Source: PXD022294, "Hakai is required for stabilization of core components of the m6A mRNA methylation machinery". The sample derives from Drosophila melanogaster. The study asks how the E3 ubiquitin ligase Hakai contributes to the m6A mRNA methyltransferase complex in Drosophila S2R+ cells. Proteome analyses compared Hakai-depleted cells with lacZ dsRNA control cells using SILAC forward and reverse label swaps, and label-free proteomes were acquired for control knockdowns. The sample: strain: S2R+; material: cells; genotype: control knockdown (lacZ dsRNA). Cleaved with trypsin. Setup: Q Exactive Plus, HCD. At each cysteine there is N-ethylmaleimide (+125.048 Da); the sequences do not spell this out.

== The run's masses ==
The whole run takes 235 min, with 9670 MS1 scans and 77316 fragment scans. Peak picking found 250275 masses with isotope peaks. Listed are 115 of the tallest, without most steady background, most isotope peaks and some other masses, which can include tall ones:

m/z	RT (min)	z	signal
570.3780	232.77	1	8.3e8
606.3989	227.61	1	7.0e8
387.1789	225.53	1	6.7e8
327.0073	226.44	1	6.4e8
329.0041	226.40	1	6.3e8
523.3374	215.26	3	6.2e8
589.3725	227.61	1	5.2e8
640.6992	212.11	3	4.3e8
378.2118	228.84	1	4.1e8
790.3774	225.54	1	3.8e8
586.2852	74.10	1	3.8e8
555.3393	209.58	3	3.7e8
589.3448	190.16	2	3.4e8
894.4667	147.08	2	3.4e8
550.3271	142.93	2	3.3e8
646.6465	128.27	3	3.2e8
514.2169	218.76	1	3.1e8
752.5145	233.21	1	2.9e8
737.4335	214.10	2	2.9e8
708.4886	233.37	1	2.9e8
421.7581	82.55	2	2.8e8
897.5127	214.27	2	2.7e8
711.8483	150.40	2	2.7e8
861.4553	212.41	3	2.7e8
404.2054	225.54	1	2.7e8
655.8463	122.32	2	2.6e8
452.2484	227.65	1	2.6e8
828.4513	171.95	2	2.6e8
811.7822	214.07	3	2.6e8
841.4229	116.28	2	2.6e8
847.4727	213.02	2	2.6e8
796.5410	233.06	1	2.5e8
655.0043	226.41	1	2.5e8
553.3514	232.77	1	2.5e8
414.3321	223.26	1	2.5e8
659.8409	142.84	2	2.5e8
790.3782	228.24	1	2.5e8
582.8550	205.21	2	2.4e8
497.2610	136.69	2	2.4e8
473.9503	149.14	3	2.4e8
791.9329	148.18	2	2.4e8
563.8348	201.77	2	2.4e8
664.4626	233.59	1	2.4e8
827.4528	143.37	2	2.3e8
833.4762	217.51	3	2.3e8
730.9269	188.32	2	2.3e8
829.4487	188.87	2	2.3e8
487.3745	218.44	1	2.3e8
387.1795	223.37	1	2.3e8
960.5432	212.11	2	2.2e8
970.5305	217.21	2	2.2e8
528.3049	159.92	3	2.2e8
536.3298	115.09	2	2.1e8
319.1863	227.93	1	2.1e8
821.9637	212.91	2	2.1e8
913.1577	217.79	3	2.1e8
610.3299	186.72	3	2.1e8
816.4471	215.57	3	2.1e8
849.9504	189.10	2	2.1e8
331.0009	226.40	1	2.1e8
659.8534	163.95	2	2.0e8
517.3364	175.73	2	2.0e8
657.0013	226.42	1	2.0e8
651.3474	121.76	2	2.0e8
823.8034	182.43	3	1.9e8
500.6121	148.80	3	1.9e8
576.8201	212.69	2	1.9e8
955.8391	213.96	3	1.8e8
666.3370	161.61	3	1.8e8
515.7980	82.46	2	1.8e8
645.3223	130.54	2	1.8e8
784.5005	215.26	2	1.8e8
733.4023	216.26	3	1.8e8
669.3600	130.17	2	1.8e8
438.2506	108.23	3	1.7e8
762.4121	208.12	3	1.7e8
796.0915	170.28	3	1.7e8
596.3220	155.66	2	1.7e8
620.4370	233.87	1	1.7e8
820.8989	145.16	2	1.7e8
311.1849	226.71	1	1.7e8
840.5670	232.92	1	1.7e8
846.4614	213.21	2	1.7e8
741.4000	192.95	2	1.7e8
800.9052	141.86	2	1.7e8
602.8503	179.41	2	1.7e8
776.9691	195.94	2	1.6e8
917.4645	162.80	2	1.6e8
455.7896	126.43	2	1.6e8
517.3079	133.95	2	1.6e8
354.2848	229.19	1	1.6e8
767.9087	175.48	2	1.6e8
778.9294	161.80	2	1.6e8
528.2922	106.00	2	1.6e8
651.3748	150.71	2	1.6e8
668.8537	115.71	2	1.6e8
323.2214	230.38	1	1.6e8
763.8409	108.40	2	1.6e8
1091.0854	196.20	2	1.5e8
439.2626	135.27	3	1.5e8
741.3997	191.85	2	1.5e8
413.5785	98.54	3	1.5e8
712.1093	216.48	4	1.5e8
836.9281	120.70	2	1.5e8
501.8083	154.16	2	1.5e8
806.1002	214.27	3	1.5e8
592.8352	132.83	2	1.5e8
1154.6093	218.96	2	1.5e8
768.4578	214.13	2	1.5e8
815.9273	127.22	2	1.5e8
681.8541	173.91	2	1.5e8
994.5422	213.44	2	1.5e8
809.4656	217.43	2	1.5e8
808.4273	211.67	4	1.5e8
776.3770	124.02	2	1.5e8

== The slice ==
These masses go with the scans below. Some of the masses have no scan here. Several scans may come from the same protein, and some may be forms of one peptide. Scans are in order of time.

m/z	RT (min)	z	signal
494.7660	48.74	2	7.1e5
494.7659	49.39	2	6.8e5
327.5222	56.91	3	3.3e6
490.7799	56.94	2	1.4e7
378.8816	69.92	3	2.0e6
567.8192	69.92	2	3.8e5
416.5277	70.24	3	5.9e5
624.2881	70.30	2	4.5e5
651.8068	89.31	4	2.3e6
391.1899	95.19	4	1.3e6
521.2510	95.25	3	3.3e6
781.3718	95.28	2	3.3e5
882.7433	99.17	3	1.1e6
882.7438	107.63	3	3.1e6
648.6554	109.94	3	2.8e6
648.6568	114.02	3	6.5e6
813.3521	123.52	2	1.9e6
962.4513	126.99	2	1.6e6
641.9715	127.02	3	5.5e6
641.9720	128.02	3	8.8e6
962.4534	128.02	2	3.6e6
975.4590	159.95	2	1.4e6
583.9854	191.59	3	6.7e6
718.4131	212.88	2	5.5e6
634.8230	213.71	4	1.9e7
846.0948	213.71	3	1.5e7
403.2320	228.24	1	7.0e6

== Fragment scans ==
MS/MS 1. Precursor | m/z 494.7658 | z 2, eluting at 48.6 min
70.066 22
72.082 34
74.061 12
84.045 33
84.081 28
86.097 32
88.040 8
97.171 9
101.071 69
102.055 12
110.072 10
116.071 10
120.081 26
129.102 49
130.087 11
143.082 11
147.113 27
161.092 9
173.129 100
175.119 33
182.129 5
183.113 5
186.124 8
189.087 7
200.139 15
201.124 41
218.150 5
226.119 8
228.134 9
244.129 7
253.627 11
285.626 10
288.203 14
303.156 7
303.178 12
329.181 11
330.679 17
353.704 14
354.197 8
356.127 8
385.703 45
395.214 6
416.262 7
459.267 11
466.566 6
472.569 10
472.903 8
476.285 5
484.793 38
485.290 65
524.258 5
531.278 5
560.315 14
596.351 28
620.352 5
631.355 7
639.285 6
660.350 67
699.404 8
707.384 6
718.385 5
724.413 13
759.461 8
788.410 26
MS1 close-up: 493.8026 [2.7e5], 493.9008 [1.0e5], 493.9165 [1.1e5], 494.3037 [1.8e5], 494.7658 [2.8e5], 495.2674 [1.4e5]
Fragment annotation: {"175.119": "y1 +R", "303.178": "y2 +Q", "416.262": "y3 +L", "660.350": "y5 +PM[Oxidation]", "330.679": "y5^2", "788.410": "y6 +Q", "201.124": "b2 +TV", "329.181": "b3 +Q", "596.351": "y5-64", "724.413": "y6-64", "183.113": "b2-18", "74.061": "a1", "173.129": "a2", "70.066": "P immonium", "72.082": "V immonium", "84.045": "Q-17 immonium", "86.097": "L/I immonium", "101.071": "Q immonium"}
Proposed peptides:
  TVQPM[Oxidation]LQR [confident]
Protein: SD10334p (unc-45, Q960B1)

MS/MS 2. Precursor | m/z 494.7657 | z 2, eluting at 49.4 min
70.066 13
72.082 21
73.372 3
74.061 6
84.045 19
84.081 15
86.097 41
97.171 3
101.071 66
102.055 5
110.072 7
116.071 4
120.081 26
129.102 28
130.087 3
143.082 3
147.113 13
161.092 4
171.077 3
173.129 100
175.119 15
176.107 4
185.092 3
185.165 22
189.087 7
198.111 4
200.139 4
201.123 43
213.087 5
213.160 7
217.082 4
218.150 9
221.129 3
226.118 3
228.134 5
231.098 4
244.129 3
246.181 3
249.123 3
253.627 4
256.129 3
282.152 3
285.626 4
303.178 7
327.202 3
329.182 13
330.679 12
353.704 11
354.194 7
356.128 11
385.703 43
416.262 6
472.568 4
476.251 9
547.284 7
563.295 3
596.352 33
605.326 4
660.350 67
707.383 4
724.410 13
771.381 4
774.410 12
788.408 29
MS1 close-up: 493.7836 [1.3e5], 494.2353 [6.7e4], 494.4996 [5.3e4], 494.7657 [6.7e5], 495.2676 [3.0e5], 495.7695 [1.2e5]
The same precursor as scan 1. Recurring here: that scan's b2, b3, y1, y2, y3, y5, y5^2 and y6.
Fragment annotation: {"175.119": "y1 +R", "303.178": "y2 +Q", "416.262": "y3 +L", "563.295": "y4 +M[Oxidation]", "282.152": "y4^2", "660.350": "y5 +P", "330.679": "y5^2", "788.408": "y6 +Q", "201.123": "b2 +TV", "329.182": "b3 +Q", "596.352": "y5-64", "724.410": "y6-64", "771.381": "y6-17", "74.061": "a1", "173.129": "a2", "200.139": "VQ-28 internal", "226.118": "QP internal", "228.134": "VQ internal", "70.066": "P immonium", "72.082": "V immonium", "84.045": "Q-17 immonium", "86.097": "L/I immonium", "101.071": "Q immonium"}
Proposed peptides:
  TVQPM[Oxidation]LQR [confident]
Protein: SD10334p (unc-45, Q960B1)

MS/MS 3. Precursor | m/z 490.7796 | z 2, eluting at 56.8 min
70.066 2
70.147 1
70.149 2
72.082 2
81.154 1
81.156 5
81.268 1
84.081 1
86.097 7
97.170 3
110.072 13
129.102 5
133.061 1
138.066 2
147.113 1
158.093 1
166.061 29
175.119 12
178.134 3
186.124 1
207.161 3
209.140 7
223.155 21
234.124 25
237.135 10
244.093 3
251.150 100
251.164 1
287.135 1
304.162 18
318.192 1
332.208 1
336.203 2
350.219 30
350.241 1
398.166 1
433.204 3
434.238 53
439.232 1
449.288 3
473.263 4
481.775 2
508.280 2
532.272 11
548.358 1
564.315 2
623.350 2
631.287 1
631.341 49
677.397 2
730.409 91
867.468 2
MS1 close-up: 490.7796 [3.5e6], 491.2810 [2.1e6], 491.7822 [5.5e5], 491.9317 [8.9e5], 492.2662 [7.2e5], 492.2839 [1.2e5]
Fragment annotation: {"175.119": "y1 +R", "304.162": "y2 +E", "433.204": "y3 +E", "532.272": "y4 +V", "631.341": "y5 +V", "730.409": "y6 +V", "867.468": "y7 +H", "434.238": "y7^2", "251.150": "b2 +LH", "350.219": "b3 +V", "449.288": "b4 +V", "548.358": "b5 +V", "677.397": "b6 +E", "158.093": "y1-17", "287.135": "y2-17", "332.208": "b3-18", "223.155": "a2", "481.775": "p-18^2", "209.140": "HV-28 internal", "237.135": "HV internal", "336.203": "HVV internal", "72.082": "V immonium", "86.097": "L/I immonium", "110.072": "H immonium"}
Proposed peptides:
  LHVVVEER [confident]
Protein: SD10334p (unc-45, Q960B1)

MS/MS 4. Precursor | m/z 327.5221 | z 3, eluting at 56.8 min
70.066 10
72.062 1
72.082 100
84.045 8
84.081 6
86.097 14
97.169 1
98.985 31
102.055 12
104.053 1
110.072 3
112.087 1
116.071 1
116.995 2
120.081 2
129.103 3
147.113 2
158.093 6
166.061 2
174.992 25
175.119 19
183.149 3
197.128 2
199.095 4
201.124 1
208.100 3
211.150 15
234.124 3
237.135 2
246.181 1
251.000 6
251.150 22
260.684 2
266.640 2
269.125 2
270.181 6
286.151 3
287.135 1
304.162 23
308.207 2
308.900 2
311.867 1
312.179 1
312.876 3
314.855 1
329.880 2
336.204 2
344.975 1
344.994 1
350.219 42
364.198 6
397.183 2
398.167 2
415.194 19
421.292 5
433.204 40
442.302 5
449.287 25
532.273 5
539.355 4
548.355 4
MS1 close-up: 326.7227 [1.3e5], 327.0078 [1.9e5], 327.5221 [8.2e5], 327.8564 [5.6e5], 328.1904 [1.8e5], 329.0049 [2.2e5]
Same neutral mass as scan 3, at another charge and at about the same time. The peaks in common include scan 3's b2, b3, b4, b5, y1, y2, y3 and y4.
Fragment annotation: {"175.119": "y1 +R", "304.162": "y2 +E", "433.204": "y3 +E", "532.273": "y4 +V", "266.640": "y4^2", "251.150": "b2 +LH", "350.219": "b3 +V", "449.287": "b4 +V", "548.355": "b5 +V", "158.093": "y1-17", "286.151": "y2-18", "287.135": "y2-17", "415.194": "y3-18", "208.100": "y3-18^2", "421.292": "a4", "237.135": "HV internal", "336.204": "HVV internal", "72.082": "V immonium", "84.045": "E-18 immonium", "86.097": "L/I immonium", "102.055": "E immonium", "110.072": "H immonium", "112.087": "R-17 immonium"}
Proposed peptides:
  LHVVVEER [confident]
Protein: SD10334p (unc-45, Q960B1)

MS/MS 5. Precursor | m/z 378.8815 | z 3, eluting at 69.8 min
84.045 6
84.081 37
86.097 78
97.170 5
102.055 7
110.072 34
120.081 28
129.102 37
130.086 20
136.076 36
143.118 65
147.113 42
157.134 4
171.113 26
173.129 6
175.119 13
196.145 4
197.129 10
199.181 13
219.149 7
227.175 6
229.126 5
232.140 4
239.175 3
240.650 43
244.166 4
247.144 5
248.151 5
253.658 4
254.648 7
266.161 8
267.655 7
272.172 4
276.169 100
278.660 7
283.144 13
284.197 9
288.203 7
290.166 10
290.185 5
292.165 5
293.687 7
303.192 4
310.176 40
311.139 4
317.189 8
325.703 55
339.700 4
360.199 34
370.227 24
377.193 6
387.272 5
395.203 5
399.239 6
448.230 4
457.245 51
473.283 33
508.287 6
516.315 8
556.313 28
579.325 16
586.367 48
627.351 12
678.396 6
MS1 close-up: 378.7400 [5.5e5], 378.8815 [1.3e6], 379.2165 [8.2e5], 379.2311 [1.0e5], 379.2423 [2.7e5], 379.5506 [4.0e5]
Fragment annotation: {"147.113": "y1 +K", "310.176": "y2 +Y", "457.245": "y3 +F", "229.126": "y3^2", "556.313": "y4 +V", "278.660": "y4^2", "627.351": "y5 +A", "266.161": "b2 +HK", "395.203": "b3 +E", "508.287": "b4 +L", "254.648": "b4^2", "579.325": "b5 +A", "290.166": "b5^2", "678.396": "b6 +V", "339.700": "b6^2", "129.102": "y1-18", "130.086": "y1-17", "292.165": "y2-18", "248.151": "b2-18", "377.193": "b3-18", "284.197": "LAV internal", "84.045": "E-18 immonium", "84.081": "K-17 immonium", "86.097": "L/I immonium", "102.055": "E immonium", "110.072": "H immonium", "120.081": "F immonium", "136.076": "Y immonium"}
Proposed peptides:
  HKELAVFYK [confident]
Protein: SD10334p (unc-45, Q960B1)

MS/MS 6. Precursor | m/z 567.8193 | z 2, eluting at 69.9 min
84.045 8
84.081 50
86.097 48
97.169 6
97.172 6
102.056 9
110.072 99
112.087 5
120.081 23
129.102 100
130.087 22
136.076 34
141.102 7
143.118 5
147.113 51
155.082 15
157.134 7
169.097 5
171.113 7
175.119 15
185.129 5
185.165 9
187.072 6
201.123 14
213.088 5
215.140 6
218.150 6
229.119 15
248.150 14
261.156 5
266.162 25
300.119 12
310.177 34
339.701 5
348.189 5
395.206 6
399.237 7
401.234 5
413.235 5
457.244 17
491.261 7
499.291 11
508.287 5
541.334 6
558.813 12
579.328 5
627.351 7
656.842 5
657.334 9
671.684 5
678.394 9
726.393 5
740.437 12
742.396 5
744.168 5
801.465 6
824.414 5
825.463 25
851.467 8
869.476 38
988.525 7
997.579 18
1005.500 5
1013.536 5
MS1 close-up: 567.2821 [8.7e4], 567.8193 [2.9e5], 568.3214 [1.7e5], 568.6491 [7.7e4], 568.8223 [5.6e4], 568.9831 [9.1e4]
The same neutral mass as scan 5, in a different charge state and at about the same time. The peaks in common include scan 5's b4, b5, b6, b6^2, y1, y2, y3 and y5.
Fragment annotation: {"147.113": "y1 +K", "310.177": "y2 +Y", "457.244": "y3 +F", "627.351": "y5 +AV", "740.437": "y6 +L", "869.476": "y7 +E", "997.579": "y8 +K", "499.291": "y8^2", "266.162": "b2 +HK", "395.206": "b3 +E", "508.287": "b4 +L", "579.328": "b5 +A", "678.394": "b6 +V", "339.701": "b6^2", "825.463": "b7 +F", "413.235": "b7^2", "988.525": "b8 +Y", "129.102": "y1-18", "130.087": "y1-17", "851.467": "y7-18", "248.150": "b2-18", "491.261": "b4-17", "558.813": "p-18^2", "143.118": "AV-28 internal", "157.134": "LA-28 internal", "171.113": "AV internal", "185.129": "LA internal", "84.045": "E-18 immonium", "84.081": "K-17 immonium", "86.097": "L/I immonium", "102.056": "E immonium", "110.072": "H immonium", "120.081": "F immonium", "136.076": "Y immonium"}
Proposed peptides:
  HKELAVFYK [confident]
Protein: SD10334p (unc-45, Q960B1)

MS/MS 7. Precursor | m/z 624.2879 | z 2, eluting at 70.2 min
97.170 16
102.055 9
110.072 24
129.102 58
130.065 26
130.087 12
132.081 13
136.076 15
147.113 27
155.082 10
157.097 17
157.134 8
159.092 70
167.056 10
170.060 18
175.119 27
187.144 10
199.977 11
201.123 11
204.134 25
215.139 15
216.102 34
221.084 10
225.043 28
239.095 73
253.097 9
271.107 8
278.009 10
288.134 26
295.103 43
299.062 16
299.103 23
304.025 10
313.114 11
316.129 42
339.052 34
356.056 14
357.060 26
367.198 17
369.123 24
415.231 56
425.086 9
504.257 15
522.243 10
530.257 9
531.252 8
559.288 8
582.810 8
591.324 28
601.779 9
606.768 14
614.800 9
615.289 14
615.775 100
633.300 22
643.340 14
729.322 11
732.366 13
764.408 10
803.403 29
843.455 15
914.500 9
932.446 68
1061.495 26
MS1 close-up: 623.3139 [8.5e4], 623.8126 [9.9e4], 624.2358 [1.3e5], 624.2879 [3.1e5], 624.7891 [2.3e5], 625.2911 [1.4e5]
Fragment annotation: {"147.113": "y1 +K", "204.134": "y2 +G", "367.198": "y3 +Y", "504.257": "y4 +H", "633.300": "y5 +E", "732.366": "y6 +V", "803.403": "y7 +A", "932.446": "y8 +E", "1061.495": "y9 +E", "531.252": "y9^2", "316.129": "b2 +WE", "129.102": "y1-18", "130.087": "y1-17", "522.243": "y9-18^2", "288.134": "a2", "615.775": "p-17^2", "102.055": "E immonium", "110.072": "H immonium", "136.076": "Y immonium", "159.092": "W immonium"}
Proposed peptides:
  WEEAVEHYGK [confident]
Protein: SD10334p (unc-45, Q960B1)

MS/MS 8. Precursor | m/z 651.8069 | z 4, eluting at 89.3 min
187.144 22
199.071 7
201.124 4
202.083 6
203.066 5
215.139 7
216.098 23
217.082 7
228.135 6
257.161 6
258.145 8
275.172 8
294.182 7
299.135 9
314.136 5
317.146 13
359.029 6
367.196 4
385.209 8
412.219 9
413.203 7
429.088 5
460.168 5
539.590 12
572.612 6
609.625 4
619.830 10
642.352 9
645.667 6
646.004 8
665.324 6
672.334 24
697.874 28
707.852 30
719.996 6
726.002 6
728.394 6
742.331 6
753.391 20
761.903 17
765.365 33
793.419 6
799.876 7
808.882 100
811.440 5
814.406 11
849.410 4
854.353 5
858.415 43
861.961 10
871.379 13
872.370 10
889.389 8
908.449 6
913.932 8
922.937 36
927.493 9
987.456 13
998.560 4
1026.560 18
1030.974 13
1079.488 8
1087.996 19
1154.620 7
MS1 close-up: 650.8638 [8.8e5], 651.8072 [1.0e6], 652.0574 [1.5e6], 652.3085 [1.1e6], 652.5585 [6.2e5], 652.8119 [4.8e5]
Fragment annotation: {"294.182": "y2 +FK", "665.324": "y6", "793.419": "y7 +K", "908.449": "y8 +D", "672.334": "y12^2", "707.852": "y13^2 +A", "765.365": "y14^2 +D", "808.882": "y15^2 +S", "539.590": "y15^3", "858.415": "y16^2 +V", "572.612": "y16^3", "922.937": "y17^2 +E", "987.456": "y18^2 +E", "1030.974": "y19^2 +S", "1087.996": "y20^2 +N", "216.098": "b2 +TN", "317.146": "b3 +T", "889.389": "b8", "799.876": "y15-18^2", "849.410": "y16-18^2", "913.932": "y17-18^2", "1079.488": "y20-17^2", "199.071": "b2-17", "299.135": "b3-18", "412.219": "b4-18", "413.203": "b4-17", "742.331": "b7-18", "871.379": "b8-18", "872.370": "b8-17", "187.144": "TI-28 internal", "202.083": "NS internal", "203.066": "SD internal", "215.139": "TI internal", "217.082": "SE internal", "228.135": "IN internal", "460.168": "NSEE internal"}
Proposed peptides:
  TNTINSEEVSDAGSYKDKGNEAFK [confident]
Protein: SD10334p (unc-45, Q960B1)
Probably mixed in: NRETIAELVQK (2+), giving y2 275.172, b7 814.406, b8 927.493, b9 1026.560, b10 1154.620

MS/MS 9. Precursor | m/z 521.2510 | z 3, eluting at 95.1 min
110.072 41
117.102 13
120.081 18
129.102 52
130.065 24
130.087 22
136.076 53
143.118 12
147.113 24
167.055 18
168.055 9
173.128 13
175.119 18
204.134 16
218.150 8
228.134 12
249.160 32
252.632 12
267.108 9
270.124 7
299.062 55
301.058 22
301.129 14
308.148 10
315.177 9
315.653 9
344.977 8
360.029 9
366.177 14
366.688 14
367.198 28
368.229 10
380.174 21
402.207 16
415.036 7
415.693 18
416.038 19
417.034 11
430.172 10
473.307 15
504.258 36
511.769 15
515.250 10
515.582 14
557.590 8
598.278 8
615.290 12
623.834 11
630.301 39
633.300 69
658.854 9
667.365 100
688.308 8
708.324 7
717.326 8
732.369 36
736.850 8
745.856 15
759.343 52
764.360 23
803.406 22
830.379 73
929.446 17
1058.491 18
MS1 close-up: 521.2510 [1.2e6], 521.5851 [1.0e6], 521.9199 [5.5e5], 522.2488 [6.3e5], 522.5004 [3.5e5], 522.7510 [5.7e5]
Compared with scan 7, the neutral mass is about 314.17 Da heavier. Shared peaks include that scan's y1, y2, y3, y4, y5, y6 and y7. Shifted by that mass: that scan's b2 to 630.301 (b5 here).
Fragment annotation: {"147.113": "y1 +K", "204.134": "y2 +G", "367.198": "y3 +Y", "504.258": "y4 +H", "252.632": "y4^2", "633.300": "y5 +E", "732.369": "y6 +V", "366.688": "y6^2", "803.406": "y7 +A", "402.207": "y7^2", "745.856": "y12^2", "315.177": "b3 +ASR", "630.301": "b5 +WE", "315.653": "b5^2", "759.343": "b6 +E", "380.174": "b6^2", "830.379": "b7 +A", "415.693": "b7^2", "929.446": "b8 +V", "1058.491": "b9 +E", "598.278": "b10^2 +H", "708.324": "b12^2 +YG", "129.102": "y1-18", "130.087": "y1-17", "615.290": "y5-18", "308.148": "y5-18^2", "736.850": "y12-18^2", "515.250": "p-18^3", "267.108": "EH internal", "301.129": "HY internal", "366.177": "VEH internal", "430.172": "EHY internal", "110.072": "H immonium", "136.076": "Y immonium", "515.582": "p-18^3+i"}
Proposed peptides:
  ASRWEEAVEHYGK [confident]
Protein: SD10334p (unc-45, Q960B1)

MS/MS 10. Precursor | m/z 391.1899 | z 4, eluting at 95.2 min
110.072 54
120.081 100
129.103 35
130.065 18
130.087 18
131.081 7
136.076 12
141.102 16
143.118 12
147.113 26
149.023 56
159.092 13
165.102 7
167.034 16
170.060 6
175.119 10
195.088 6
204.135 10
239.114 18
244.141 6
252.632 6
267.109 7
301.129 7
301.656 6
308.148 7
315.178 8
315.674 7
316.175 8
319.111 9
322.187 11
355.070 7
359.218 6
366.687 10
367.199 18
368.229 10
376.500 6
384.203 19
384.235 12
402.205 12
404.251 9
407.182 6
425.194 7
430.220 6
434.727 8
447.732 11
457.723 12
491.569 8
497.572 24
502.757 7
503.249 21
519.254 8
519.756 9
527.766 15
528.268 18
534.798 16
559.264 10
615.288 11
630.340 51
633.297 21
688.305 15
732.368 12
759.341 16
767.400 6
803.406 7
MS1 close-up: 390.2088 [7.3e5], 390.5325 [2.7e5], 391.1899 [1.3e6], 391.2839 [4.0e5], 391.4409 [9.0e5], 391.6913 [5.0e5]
The same neutral mass as scan 9, in a different charge state and at about the same time. The peaks in common include that scan's y2, y3, y4^2, y5, y6, y6^2, y7 and y7^2.
Fragment annotation: {"147.113": "y1 +K", "204.135": "y2 +G", "367.199": "y3 +Y", "252.632": "y4^2 +H", "633.297": "y5 +E", "732.368": "y6 +V", "366.687": "y6^2", "803.406": "y7 +A", "402.205": "y7^2", "497.572": "y12^3", "315.178": "b3 +ASR", "759.341": "b6 +WEE", "129.103": "y1-18", "130.087": "y1-17", "615.288": "y5-18", "308.148": "y5-18^2", "457.723": "y8-18^2", "407.182": "b7-17^2", "131.081": "a2", "430.220": "SRW internal", "559.264": "SRWE internal", "110.072": "H immonium", "136.076": "Y immonium", "159.092": "W immonium"}
Proposed peptides:
  ASRWEEAVEHYGK [confident]
Protein: SD10334p (unc-45, Q960B1)

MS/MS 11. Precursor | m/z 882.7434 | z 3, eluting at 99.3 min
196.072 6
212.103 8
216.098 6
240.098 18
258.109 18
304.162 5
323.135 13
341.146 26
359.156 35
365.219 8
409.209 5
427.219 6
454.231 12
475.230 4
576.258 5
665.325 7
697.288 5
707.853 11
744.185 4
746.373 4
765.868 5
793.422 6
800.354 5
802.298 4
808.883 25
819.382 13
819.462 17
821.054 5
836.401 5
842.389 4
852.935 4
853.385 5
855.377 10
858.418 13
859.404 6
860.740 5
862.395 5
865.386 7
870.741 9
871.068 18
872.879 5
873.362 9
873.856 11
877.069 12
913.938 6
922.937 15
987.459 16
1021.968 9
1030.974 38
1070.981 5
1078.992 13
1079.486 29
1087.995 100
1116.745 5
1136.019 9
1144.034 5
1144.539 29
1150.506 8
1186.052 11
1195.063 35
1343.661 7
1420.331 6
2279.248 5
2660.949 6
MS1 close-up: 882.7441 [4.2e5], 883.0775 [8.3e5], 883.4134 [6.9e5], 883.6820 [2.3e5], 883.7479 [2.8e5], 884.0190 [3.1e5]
Relative to scan 8, the neutral mass is about 42.01 Da heavier. Shared peaks include scan 8's y7, y13^2, y15^2, y16^2, y17^2, y18^2, y19^2 and y20^2. Moved by the same mass: that scan's b2 to 258.109, b3 to 359.156.
Fragment annotation: {"365.219": "y3 +AFK", "665.325": "y6 +GNE", "793.422": "y7 +K", "1343.661": "y12", "707.853": "y13^2 +A", "808.883": "y15^2 +SD", "858.418": "y16^2 +V", "922.937": "y17^2 +E", "987.459": "y18^2 +E", "1030.974": "y19^2 +S", "1087.995": "y20^2 +N", "1144.539": "y21^2 +I", "1195.063": "y22^2 +T", "258.109": "b2 +[Acetyl]-TN", "359.156": "b3 +T", "913.938": "y17-18^2", "1021.968": "y19-18^2", "1078.992": "y20-18^2", "1079.486": "y20-17^2", "1136.019": "y21-17^2", "1186.052": "y22-18^2", "240.098": "b2-18", "341.146": "b3-18", "454.231": "b4-18", "877.069": "p-17^3", "216.098": "NT internal"}
Proposed peptides:
  [Acetyl]-TNTINSEEVSDAGSYKDKGNEAFK [confident]
Protein: SD10334p (unc-45, Q960B1)

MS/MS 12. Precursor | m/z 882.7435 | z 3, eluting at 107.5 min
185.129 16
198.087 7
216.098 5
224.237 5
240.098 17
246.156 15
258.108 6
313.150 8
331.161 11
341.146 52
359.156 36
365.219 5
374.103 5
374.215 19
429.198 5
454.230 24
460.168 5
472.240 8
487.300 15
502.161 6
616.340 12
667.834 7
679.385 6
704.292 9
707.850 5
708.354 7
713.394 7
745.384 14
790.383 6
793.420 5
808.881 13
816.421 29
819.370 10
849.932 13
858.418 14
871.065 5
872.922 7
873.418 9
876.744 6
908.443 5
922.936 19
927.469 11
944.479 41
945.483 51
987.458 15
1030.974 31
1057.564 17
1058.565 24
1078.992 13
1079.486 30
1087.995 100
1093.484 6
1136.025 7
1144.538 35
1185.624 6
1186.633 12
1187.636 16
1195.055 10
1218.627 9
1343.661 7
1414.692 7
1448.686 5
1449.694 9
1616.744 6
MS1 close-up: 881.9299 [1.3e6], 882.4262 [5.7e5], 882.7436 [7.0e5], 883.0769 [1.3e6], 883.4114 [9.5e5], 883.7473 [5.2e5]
The same precursor as scan 11, but 8 min later. The peaks in common include that scan's y15^2, y16^2, y17^2, y18^2, y19^2, y20^2, y21^2 and y22^2.
Fragment annotation: {"365.219": "y3 +AFK", "793.420": "y7", "908.443": "y8 +D", "1343.661": "y12", "1414.692": "y13 +A", "707.850": "y13^2", "1616.744": "y15 +SD", "808.881": "y15^2", "858.418": "y16^2 +V", "922.936": "y17^2 +E", "987.458": "y18^2 +E", "1030.974": "y19^2 +S", "1087.995": "y20^2 +N", "1144.538": "y21^2 +I", "1195.055": "y22^2 +T", "258.108": "b2 +[Acetyl]-TN", "359.156": "b3 +T", "472.240": "b4 +I", "1078.992": "y20-18^2", "1079.486": "y20-17^2", "1136.025": "y21-17^2", "240.098": "b2-18", "341.146": "b3-18", "454.230": "b4-18", "331.161": "a3", "876.744": "p-18^3", "198.087": "NT-18 internal", "216.098": "NT internal", "460.168": "NSEE internal", "708.354": "y13^2+i"}
Proposed peptides:
  [Acetyl]-TNTINSEEVSDAGSYKDKGNEAFK [confident]
Protein: SD10334p (unc-45, Q960B1)

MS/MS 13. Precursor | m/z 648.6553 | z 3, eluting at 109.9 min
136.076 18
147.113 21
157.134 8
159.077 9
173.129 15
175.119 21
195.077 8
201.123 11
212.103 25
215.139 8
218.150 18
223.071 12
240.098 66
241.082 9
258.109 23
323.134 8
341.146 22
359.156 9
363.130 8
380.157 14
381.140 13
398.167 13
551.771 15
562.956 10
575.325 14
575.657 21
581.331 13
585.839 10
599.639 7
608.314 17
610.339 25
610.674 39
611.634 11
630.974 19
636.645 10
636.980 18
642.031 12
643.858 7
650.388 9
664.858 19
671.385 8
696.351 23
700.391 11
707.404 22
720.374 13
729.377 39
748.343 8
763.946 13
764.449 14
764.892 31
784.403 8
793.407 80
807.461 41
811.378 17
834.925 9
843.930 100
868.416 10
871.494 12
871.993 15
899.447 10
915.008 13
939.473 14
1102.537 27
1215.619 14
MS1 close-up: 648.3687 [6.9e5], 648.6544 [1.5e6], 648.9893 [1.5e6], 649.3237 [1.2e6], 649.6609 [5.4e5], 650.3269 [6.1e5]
Fragment annotation: {"147.113": "y1 +K", "218.150": "y2 +A", "696.351": "y5 +HCI", "811.378": "y6 +D", "939.473": "y7 +K", "1102.537": "y8 +Y", "551.771": "y8^2", "1215.619": "y9 +L", "608.314": "y9^2", "664.858": "y10^2 +L", "729.377": "y11^2 +E", "764.892": "y12^2 +A", "793.407": "y13^2 +G", "843.930": "y14^2 +T", "562.956": "y14^3", "258.109": "b2 +EQ", "359.156": "b3 +T", "201.123": "y2-17", "720.374": "y11-18^2", "784.403": "y13-18^2", "834.925": "y14-18^2", "899.447": "y15-17^2", "240.098": "b2-18", "241.082": "b2-17", "341.146": "b3-18", "398.167": "b4-18", "159.077": "TG internal", "136.076": "Y immonium"}
Proposed peptides:
  EQTGAELLYKDHCIAK [confident]
Protein: SD10334p (unc-45, Q960B1)

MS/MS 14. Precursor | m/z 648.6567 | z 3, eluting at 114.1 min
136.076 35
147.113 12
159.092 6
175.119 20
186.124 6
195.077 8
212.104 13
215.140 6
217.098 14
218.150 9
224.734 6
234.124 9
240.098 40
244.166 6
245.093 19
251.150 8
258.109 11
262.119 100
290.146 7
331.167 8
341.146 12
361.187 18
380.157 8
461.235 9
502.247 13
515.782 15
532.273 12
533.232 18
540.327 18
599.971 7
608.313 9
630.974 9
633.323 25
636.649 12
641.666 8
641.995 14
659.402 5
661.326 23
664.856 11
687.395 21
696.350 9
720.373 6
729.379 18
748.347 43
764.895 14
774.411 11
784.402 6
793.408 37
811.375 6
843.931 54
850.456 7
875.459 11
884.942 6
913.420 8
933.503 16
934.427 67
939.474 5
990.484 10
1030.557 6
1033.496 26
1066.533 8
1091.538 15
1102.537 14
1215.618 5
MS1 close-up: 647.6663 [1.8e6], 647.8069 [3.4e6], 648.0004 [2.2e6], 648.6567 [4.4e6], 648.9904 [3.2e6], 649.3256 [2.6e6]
The same precursor as scan 13, but 4 min later. Shared peaks include scan 13's y8, y9, y9^2, y10^2, y11^2, y12^2, y13^2 and y14^2.
Fragment annotation: {"147.113": "y1 +K", "218.150": "y2 +A", "696.350": "y5 +HCI", "811.375": "y6 +D", "939.474": "y7 +K", "1102.537": "y8 +Y", "1215.618": "y9 +L", "608.313": "y9^2", "664.856": "y10^2 +L", "729.379": "y11^2 +E", "764.895": "y12^2 +A", "793.408": "y13^2 +G", "843.931": "y14^2 +T", "258.109": "b2 +EQ", "461.235": "y7-18^2", "720.373": "y11-18^2", "784.402": "y13-18^2", "240.098": "b2-18", "341.146": "b3-18", "136.076": "Y immonium"}
Proposed peptides:
  EQTGAELLYKDHCIAK [confident]
Protein: SD10334p (unc-45, Q960B1)
Probably mixed in: FNVWDTAGQEK (2+), giving b2 262.119, b3 361.187, y5 532.273, y6 633.323, y7 748.347, y8 934.427, y9 1033.496

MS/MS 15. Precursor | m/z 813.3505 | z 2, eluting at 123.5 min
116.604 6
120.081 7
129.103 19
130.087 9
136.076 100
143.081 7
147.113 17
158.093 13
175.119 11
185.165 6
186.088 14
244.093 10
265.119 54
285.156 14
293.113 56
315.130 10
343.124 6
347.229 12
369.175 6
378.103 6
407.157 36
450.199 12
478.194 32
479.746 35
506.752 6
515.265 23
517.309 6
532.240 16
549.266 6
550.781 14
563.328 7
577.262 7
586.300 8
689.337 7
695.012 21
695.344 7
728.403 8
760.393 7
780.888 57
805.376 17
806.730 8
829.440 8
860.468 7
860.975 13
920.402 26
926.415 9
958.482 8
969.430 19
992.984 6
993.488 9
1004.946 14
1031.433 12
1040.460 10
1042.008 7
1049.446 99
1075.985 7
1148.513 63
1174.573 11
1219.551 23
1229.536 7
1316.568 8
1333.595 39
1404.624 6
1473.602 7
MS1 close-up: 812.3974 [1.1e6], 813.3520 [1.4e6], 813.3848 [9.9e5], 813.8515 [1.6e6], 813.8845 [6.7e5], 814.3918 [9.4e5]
Fragment annotation: {"147.113": "y1 +K", "347.229": "y3 +SL", "805.376": "y6 +CTE", "920.402": "y7 +D", "1049.446": "y8 +E", "1148.513": "y9 +V", "1219.551": "y10 +A", "1333.595": "y11 +N", "293.113": "b2 +YE", "407.157": "b3 +N", "478.194": "b4 +A", "577.262": "b5 +V", "129.103": "y1-18", "130.087": "y1-17", "1031.433": "y8-18", "1316.568": "y11-17", "265.119": "a2", "450.199": "a4", "549.266": "a5", "158.093": "NA-28 internal", "186.088": "NA internal", "244.093": "EN internal", "285.156": "NAV internal", "315.130": "ENA internal", "136.076": "Y immonium"}
Proposed peptides:
  YENAVEDCTESLK [confident]
Protein: SD10334p (unc-45, Q960B1)

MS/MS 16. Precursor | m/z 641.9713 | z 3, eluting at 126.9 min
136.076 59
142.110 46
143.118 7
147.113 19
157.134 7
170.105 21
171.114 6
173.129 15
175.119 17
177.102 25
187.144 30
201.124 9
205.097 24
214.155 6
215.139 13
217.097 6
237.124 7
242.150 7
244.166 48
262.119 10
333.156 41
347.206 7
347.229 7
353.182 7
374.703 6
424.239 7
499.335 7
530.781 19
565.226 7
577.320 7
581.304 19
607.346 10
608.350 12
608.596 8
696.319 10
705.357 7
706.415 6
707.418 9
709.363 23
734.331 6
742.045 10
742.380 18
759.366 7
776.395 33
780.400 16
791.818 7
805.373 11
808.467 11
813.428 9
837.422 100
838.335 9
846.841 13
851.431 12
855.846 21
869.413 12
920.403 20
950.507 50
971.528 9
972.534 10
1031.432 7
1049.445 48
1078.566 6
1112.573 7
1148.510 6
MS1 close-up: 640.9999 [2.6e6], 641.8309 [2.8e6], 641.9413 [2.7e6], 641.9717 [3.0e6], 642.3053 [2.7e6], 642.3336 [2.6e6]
Against scan 15, this peptide measures about 298.21 Da heavier. Recurring here: scan 15's y1, y3, y6, y7, y8 and y9. Moved by the same mass: scan 15's b3 to 705.357 (b6 here), b4 to 776.395 (b7 here).
Fragment annotation: {"147.113": "y1 +K", "347.229": "y3 +SL", "577.320": "y5 +TE", "805.373": "y6 +C", "920.403": "y7 +D", "1049.445": "y8 +E", "1148.510": "y9 +V", "171.114": "b2 +LG", "705.357": "b6", "353.182": "b6^2", "776.395": "b7 +A", "1031.432": "y8-18", "759.366": "b7-17", "143.118": "a2", "136.076": "Y immonium"}
Proposed peptides:
  LGKYENAVEDCTESLK [confident]
Protein: SD10334p (unc-45, Q960B1)

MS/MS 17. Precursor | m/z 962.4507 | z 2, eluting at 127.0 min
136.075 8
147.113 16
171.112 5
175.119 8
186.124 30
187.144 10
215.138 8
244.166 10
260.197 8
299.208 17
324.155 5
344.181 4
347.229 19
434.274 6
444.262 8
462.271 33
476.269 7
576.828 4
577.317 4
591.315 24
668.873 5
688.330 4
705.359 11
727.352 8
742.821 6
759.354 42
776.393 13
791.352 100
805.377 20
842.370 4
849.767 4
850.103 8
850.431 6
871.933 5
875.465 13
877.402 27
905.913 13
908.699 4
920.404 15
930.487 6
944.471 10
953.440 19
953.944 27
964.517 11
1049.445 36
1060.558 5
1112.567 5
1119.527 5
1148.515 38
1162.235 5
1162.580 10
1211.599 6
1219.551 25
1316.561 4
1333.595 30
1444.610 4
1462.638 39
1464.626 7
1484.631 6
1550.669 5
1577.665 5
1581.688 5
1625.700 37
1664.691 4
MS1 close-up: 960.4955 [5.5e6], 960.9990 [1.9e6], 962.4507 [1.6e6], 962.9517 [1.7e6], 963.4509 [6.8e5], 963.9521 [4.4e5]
Same neutral mass as scan 16, at another charge and at about the same time. Recurring here: that scan's b7, y1, y3, y5, y6, y7, y8 and y9.
Fragment annotation: {"147.113": "y1 +K", "260.197": "y2 +L", "347.229": "y3 +S", "476.269": "y4 +E", "577.317": "y5 +T", "805.377": "y6 +C", "920.404": "y7 +D", "1049.445": "y8 +E", "1148.515": "y9 +V", "1219.551": "y10 +A", "1333.595": "y11 +N", "1462.638": "y12 +E", "1625.700": "y13 +Y", "877.402": "y14^2 +K", "905.913": "y15^2 +G", "171.112": "b2 +LG", "299.208": "b3 +K", "462.271": "b4 +Y", "591.315": "b5 +E", "705.359": "b6 +N", "776.393": "b7 +A", "875.465": "b8 +V", "1119.527": "b10 +ED", "1316.561": "y11-17", "444.262": "b4-18", "688.330": "b6-17", "434.274": "a4", "953.944": "p-17^2", "186.124": "GK internal", "136.075": "Y immonium"}
Proposed peptides:
  LGKYENAVEDCTESLK [confident]
Protein: SD10334p (unc-45, Q960B1)

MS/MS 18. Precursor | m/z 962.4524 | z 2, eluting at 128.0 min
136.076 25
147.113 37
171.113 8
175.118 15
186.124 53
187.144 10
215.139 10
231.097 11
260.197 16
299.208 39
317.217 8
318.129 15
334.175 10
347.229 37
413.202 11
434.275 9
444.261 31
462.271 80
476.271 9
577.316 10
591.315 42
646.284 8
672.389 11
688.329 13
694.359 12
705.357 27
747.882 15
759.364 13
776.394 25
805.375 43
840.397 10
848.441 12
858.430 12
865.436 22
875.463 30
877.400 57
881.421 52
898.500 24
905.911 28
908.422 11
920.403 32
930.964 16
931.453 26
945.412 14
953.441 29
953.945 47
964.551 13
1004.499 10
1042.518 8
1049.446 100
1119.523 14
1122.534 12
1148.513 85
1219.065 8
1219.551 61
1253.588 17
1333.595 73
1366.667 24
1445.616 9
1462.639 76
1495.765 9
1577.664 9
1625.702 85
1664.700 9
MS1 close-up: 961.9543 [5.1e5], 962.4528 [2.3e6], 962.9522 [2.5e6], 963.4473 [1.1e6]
Same neutral mass as scan 16, at another charge. Recurring here: scan 16's b7, y1, y3, y5, y6, y7, y8 and y9.
Fragment annotation: {"147.113": "y1 +K", "260.197": "y2 +L", "347.229": "y3 +S", "476.271": "y4 +E", "577.316": "y5 +T", "805.375": "y6 +C", "920.403": "y7 +D", "1049.446": "y8 +E", "1148.513": "y9 +V", "1219.551": "y10 +A", "1333.595": "y11 +N", "1462.639": "y12 +E", "1625.702": "y13 +Y", "877.400": "y14^2 +K", "905.911": "y15^2 +G", "171.113": "b2 +LG", "299.208": "b3 +K", "462.271": "b4 +Y", "591.315": "b5 +E", "705.357": "b6 +N", "776.394": "b7 +A", "875.463": "b8 +V", "1004.499": "b9 +E", "1119.523": "b10 +D", "1664.700": "b14", "1445.616": "y12-17", "444.261": "b4-18", "688.329": "b6-17", "759.364": "b7-17", "858.430": "b8-17", "434.275": "a4", "953.441": "p-18^2", "953.945": "p-17^2", "186.124": "GK internal", "231.097": "TE internal", "318.129": "TES internal", "136.076": "Y immonium"}
Proposed peptides:
  LGKYENAVEDCTESLK [confident]
Protein: SD10334p (unc-45, Q960B1)

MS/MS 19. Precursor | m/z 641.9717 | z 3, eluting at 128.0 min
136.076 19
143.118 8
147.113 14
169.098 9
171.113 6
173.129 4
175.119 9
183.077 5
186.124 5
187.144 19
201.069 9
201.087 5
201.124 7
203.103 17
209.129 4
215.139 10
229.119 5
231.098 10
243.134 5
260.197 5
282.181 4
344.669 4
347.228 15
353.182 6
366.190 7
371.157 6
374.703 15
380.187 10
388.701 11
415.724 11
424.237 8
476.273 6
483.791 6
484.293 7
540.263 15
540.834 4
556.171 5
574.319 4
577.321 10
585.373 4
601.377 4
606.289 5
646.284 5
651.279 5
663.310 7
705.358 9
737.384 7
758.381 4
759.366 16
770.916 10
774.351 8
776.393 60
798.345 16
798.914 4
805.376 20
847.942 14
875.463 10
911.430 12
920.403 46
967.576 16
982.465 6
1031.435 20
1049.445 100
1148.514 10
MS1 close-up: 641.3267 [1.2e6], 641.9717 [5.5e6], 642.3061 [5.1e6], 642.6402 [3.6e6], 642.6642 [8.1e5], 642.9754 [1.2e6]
The same precursor as scan 16. Shared peaks include scan 16's b7, y1, y3, y5, y6, y7, y8 and y9.
Fragment annotation: {"147.113": "y1 +K", "260.197": "y2 +L", "347.228": "y3 +S", "476.273": "y4 +E", "577.321": "y5 +T", "805.376": "y6 +C", "920.403": "y7 +D", "1049.445": "y8 +E", "1148.514": "y9 +V", "171.113": "b2 +LG", "705.358": "b6", "353.182": "b6^2", "776.393": "b7 +A", "388.701": "b7^2", "875.463": "b8 +V", "1031.435": "y8-18", "282.181": "b3-17", "344.669": "b6-17^2", "758.381": "b7-18", "759.366": "b7-17", "380.187": "b7-17^2", "143.118": "a2", "173.129": "SL-28 internal", "186.124": "GK internal", "201.124": "SL internal", "203.103": "TE-28 internal", "229.119": "VE internal", "231.098": "TE internal", "136.076": "Y immonium"}
Proposed peptides:
  LGKYENAVEDCTESLK [confident]
Protein: SD10334p (unc-45, Q960B1)
Probably mixed in: SDPAIFDMTER (2+), giving y1 175.119, b4 371.157, y5 651.279, y6 798.345, y7 911.430, y8 982.465

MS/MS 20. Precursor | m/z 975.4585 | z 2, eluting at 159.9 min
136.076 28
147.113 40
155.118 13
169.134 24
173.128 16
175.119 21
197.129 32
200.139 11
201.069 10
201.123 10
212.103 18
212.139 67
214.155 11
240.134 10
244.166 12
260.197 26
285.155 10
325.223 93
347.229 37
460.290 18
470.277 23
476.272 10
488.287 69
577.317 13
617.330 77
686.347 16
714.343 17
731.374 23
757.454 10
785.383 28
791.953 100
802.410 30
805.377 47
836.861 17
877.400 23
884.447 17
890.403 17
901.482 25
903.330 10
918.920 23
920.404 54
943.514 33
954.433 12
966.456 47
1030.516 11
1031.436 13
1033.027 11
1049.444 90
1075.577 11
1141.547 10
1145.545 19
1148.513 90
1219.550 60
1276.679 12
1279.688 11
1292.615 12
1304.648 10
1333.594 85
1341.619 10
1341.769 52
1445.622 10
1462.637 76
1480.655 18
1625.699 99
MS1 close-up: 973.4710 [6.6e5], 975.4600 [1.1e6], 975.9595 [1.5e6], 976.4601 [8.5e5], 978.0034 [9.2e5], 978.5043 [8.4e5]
Relative to scan 19, this peptide measures about 26.01 Da heavier. Shared peaks include scan 19's y2, y3, y4, y5, y6, y7, y8 and y9. Moved by the same mass: that scan's b2 to 197.129, b6 to 731.374, b7 to 802.410, b8 to 901.482.
Fragment annotation: {"147.113": "y1 +K", "260.197": "y2 +L", "347.229": "y3 +S", "476.272": "y4 +E", "577.317": "y5 +T", "805.377": "y6 +C", "920.404": "y7 +D", "1049.444": "y8 +E", "1148.513": "y9 +V", "1219.550": "y10 +A", "1333.594": "y11 +N", "1462.637": "y12 +E", "1625.699": "y13 +Y", "877.400": "y14^2 +K", "197.129": "b2 +[Delta:H(2)C(2)]-LG", "325.223": "b3 +K", "488.287": "b4 +Y", "617.330": "b5 +E", "731.374": "b6 +N", "802.410": "b7 +A", "901.482": "b8 +V", "1030.516": "b9 +E", "1145.545": "b10 +D", "1031.436": "y8-18", "1445.622": "y12-17", "470.277": "b4-18", "714.343": "b6-17", "785.383": "b7-17", "884.447": "b8-17", "836.861": "b14-18^2", "169.134": "a2", "460.290": "a4", "966.456": "p-18^2", "173.128": "SL-28 internal", "201.123": "SL internal", "285.155": "NAV internal", "136.076": "Y immonium"}
Proposed peptides:
  [Delta:H(2)C(2)]-LGKYENAVEDCTESLK [leaning]
Protein: SD10334p (unc-45, Q960B1), if the peptide is right

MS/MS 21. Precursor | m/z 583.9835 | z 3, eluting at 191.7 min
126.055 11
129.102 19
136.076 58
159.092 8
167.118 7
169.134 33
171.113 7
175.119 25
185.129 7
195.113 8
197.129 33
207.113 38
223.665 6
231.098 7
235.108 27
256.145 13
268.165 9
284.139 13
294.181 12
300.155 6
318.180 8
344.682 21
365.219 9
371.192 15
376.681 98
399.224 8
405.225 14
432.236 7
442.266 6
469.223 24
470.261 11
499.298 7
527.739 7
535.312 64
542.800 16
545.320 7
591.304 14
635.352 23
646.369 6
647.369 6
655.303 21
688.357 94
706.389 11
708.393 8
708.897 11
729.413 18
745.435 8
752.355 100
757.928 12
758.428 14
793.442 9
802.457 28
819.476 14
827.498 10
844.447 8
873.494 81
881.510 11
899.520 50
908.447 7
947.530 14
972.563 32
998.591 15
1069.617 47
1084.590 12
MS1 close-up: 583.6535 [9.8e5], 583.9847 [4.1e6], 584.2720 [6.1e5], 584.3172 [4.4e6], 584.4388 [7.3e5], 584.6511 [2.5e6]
Fragment annotation: {"175.119": "y1 +R", "469.223": "y3 +FM[Oxidation]", "655.303": "y4 +W", "752.355": "y5 +P", "376.681": "y5^2", "908.447": "y7 +GV", "729.413": "b7", "899.520": "b9 +LG", "998.591": "b10 +V", "405.225": "y3-64", "591.304": "y4-64", "688.357": "y5-64", "344.682": "y5-64^2", "844.447": "y7-64", "881.510": "b9-18", "706.389": "b13-17^2", "300.155": "ELG internal", "399.224": "ELGV internal", "159.092": "W immonium"}
Proposed peptides:
  TKGVLTELGVPWFM[Oxidation]R [confident]
Protein: SD10334p (unc-45, Q960B1)
Probably mixed in: YAVAFIHQLAPYLSR (3+), giving b2 235.108, y5 635.352, y7 819.476, y8 947.530, y9 1084.590

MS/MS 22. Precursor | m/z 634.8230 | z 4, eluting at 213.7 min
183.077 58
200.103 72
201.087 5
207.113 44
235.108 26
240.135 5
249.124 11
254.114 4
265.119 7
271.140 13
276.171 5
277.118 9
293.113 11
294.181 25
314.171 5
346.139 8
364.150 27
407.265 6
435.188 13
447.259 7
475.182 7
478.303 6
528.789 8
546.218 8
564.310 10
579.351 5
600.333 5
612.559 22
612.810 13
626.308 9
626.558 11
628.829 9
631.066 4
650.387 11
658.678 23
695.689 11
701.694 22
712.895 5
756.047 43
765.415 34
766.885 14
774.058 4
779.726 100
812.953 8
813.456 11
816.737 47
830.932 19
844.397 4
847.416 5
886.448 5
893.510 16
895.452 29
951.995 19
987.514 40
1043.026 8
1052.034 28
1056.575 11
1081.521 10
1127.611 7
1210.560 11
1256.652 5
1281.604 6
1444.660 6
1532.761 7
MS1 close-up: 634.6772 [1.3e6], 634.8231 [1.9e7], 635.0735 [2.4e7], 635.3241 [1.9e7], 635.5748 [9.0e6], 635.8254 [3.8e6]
Fragment annotation: {"294.181": "y2 +FK", "407.265": "y3 +L", "478.303": "y4 +A", "579.351": "y5 +T", "650.387": "y6 +A", "765.415": "y7 +D", "893.510": "y8 +K", "447.259": "y8^2", "1056.575": "y9 +Y", "528.789": "y9^2", "1127.611": "y10 +A", "564.310": "y10^2", "1256.652": "y11 +E", "628.829": "y11^2", "1532.761": "y13 +FE", "766.885": "y13^2", "830.932": "y14^2 +K", "895.452": "y15^2 +E", "951.995": "y16^2 +L", "987.514": "y17^2 +A", "658.678": "y17^3", "1052.034": "y18^2 +E", "701.694": "y18^3", "756.047": "y19^3 +Y", "779.726": "y20^3 +A", "200.103": "b2 +AQ", "271.140": "b3 +A", "276.171": "y2-18", "1043.026": "y18-18^2", "183.077": "b2-17", "254.114": "b3-17", "546.218": "b5-17", "201.087": "EA internal", "207.113": "AY-28 internal", "235.108": "AY internal", "249.124": "FE-28 internal", "265.119": "YE-28 internal", "277.118": "FE internal", "293.113": "YE internal", "314.171": "EAL internal", "346.139": "AYE-18 internal", "364.150": "AYE internal", "435.188": "AYEA internal"}
Proposed peptides:
  AQAYEALEKFEEAYKDATALFK [confident]
Protein: SD10334p (unc-45, Q960B1)

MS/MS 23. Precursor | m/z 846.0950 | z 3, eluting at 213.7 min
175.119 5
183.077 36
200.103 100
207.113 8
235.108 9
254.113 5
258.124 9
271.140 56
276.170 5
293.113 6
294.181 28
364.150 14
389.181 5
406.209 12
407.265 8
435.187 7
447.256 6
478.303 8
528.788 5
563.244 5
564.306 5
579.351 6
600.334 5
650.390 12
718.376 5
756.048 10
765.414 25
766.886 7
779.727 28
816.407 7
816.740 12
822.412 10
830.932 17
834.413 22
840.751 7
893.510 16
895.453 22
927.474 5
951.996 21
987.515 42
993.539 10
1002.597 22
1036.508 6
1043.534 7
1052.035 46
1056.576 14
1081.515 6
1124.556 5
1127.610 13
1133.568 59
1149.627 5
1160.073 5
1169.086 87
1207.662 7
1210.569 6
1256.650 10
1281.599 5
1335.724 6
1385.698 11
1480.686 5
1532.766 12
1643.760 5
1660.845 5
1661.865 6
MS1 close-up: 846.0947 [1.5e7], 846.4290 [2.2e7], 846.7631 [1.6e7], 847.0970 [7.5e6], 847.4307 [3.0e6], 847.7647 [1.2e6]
The same neutral mass as scan 22, in a different charge state and at about the same time. Recurring here: that scan's y13^2, y14^2, y15^2, y16^2, y17^2, y18^2, y19^3 and y20^3.
Fragment annotation: {"294.181": "y2 +FK", "407.265": "y3 +L", "478.303": "y4 +A", "579.351": "y5 +T", "650.390": "y6 +A", "765.414": "y7 +D", "893.510": "y8 +K", "447.256": "y8^2", "1056.576": "y9 +Y", "528.788": "y9^2", "1127.610": "y10 +A", "564.306": "y10^2", "1256.650": "y11 +E", "1385.698": "y12 +E", "1532.766": "y13 +F", "766.886": "y13^2", "1660.845": "y14 +K", "830.932": "y14^2", "895.453": "y15^2 +E", "951.996": "y16^2 +L", "987.515": "y17^2 +A", "1052.035": "y18^2 +E", "1133.568": "y19^2 +Y", "756.048": "y19^3", "1169.086": "y20^2 +A", "779.727": "y20^3", "200.103": "b2 +AQ", "271.140": "b3 +A", "563.244": "b5 +YE", "1480.686": "b13", "1643.760": "b14 +Y", "276.170": "y2-18", "822.412": "y14-17^2", "1124.556": "y19-18^2", "1160.073": "y20-18^2", "183.077": "b2-17", "254.113": "b3-17", "207.113": "AY-28 internal", "235.108": "AY internal", "293.113": "YE internal", "364.150": "AYE internal", "435.187": "AYEA internal"}
Proposed peptides:
  AQAYEALEKFEEAYKDATALFK [confident]
Protein: SD10334p (unc-45, Q960B1)

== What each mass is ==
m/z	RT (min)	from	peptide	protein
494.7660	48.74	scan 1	TVQPM[Oxidation]LQR	unc-45
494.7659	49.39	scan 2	TVQPM[Oxidation]LQR	unc-45
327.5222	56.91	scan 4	LHVVVEER	unc-45
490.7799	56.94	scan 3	LHVVVEER	unc-45
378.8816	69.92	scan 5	HKELAVFYK	unc-45
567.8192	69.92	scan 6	HKELAVFYK	unc-45
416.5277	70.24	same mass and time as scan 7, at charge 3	WEEAVEHYGK	unc-45
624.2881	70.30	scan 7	WEEAVEHYGK	unc-45
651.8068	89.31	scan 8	TNTINSEEVSDAGSYKDKGNEAFK	unc-45
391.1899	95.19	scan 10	ASRWEEAVEHYGK	unc-45
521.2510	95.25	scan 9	ASRWEEAVEHYGK	unc-45
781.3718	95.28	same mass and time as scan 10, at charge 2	ASRWEEAVEHYGK	unc-45
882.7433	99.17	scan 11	[Acetyl]-TNTINSEEVSDAGSYKDKGNEAFK	unc-45
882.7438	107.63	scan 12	[Acetyl]-TNTINSEEVSDAGSYKDKGNEAFK	unc-45
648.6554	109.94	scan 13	EQTGAELLYKDHCIAK	unc-45
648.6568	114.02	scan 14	EQTGAELLYKDHCIAK	unc-45
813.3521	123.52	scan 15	YENAVEDCTESLK	unc-45
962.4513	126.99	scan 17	LGKYENAVEDCTESLK	unc-45
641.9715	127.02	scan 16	LGKYENAVEDCTESLK	unc-45
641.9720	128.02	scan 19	LGKYENAVEDCTESLK	unc-45
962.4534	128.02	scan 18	LGKYENAVEDCTESLK	unc-45
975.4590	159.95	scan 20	[Delta:H(2)C(2)]-LGKYENAVEDCTESLK (uncertain)	unc-45, if the peptide is right
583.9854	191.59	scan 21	TKGVLTELGVPWFM[Oxidation]R	unc-45
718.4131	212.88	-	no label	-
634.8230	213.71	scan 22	AQAYEALEKFEEAYKDATALFK	unc-45
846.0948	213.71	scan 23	AQAYEALEKFEEAYKDATALFK	unc-45
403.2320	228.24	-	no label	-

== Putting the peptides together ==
- Scans 1, 2, 3, 4, 5, 6, 7, 8, 9, 10, 11, 12, 13, 14, 15, 16, 17, 18, 19, 21, 22 and 23: 11 peptides of SD10334p (unc-45, Q960B1). These scans cover residues 2-38, 46-54, 63-78, 91-112, 119-134, 175-190 and 222-236 of its 947 residues. Scan 20 may belong here too.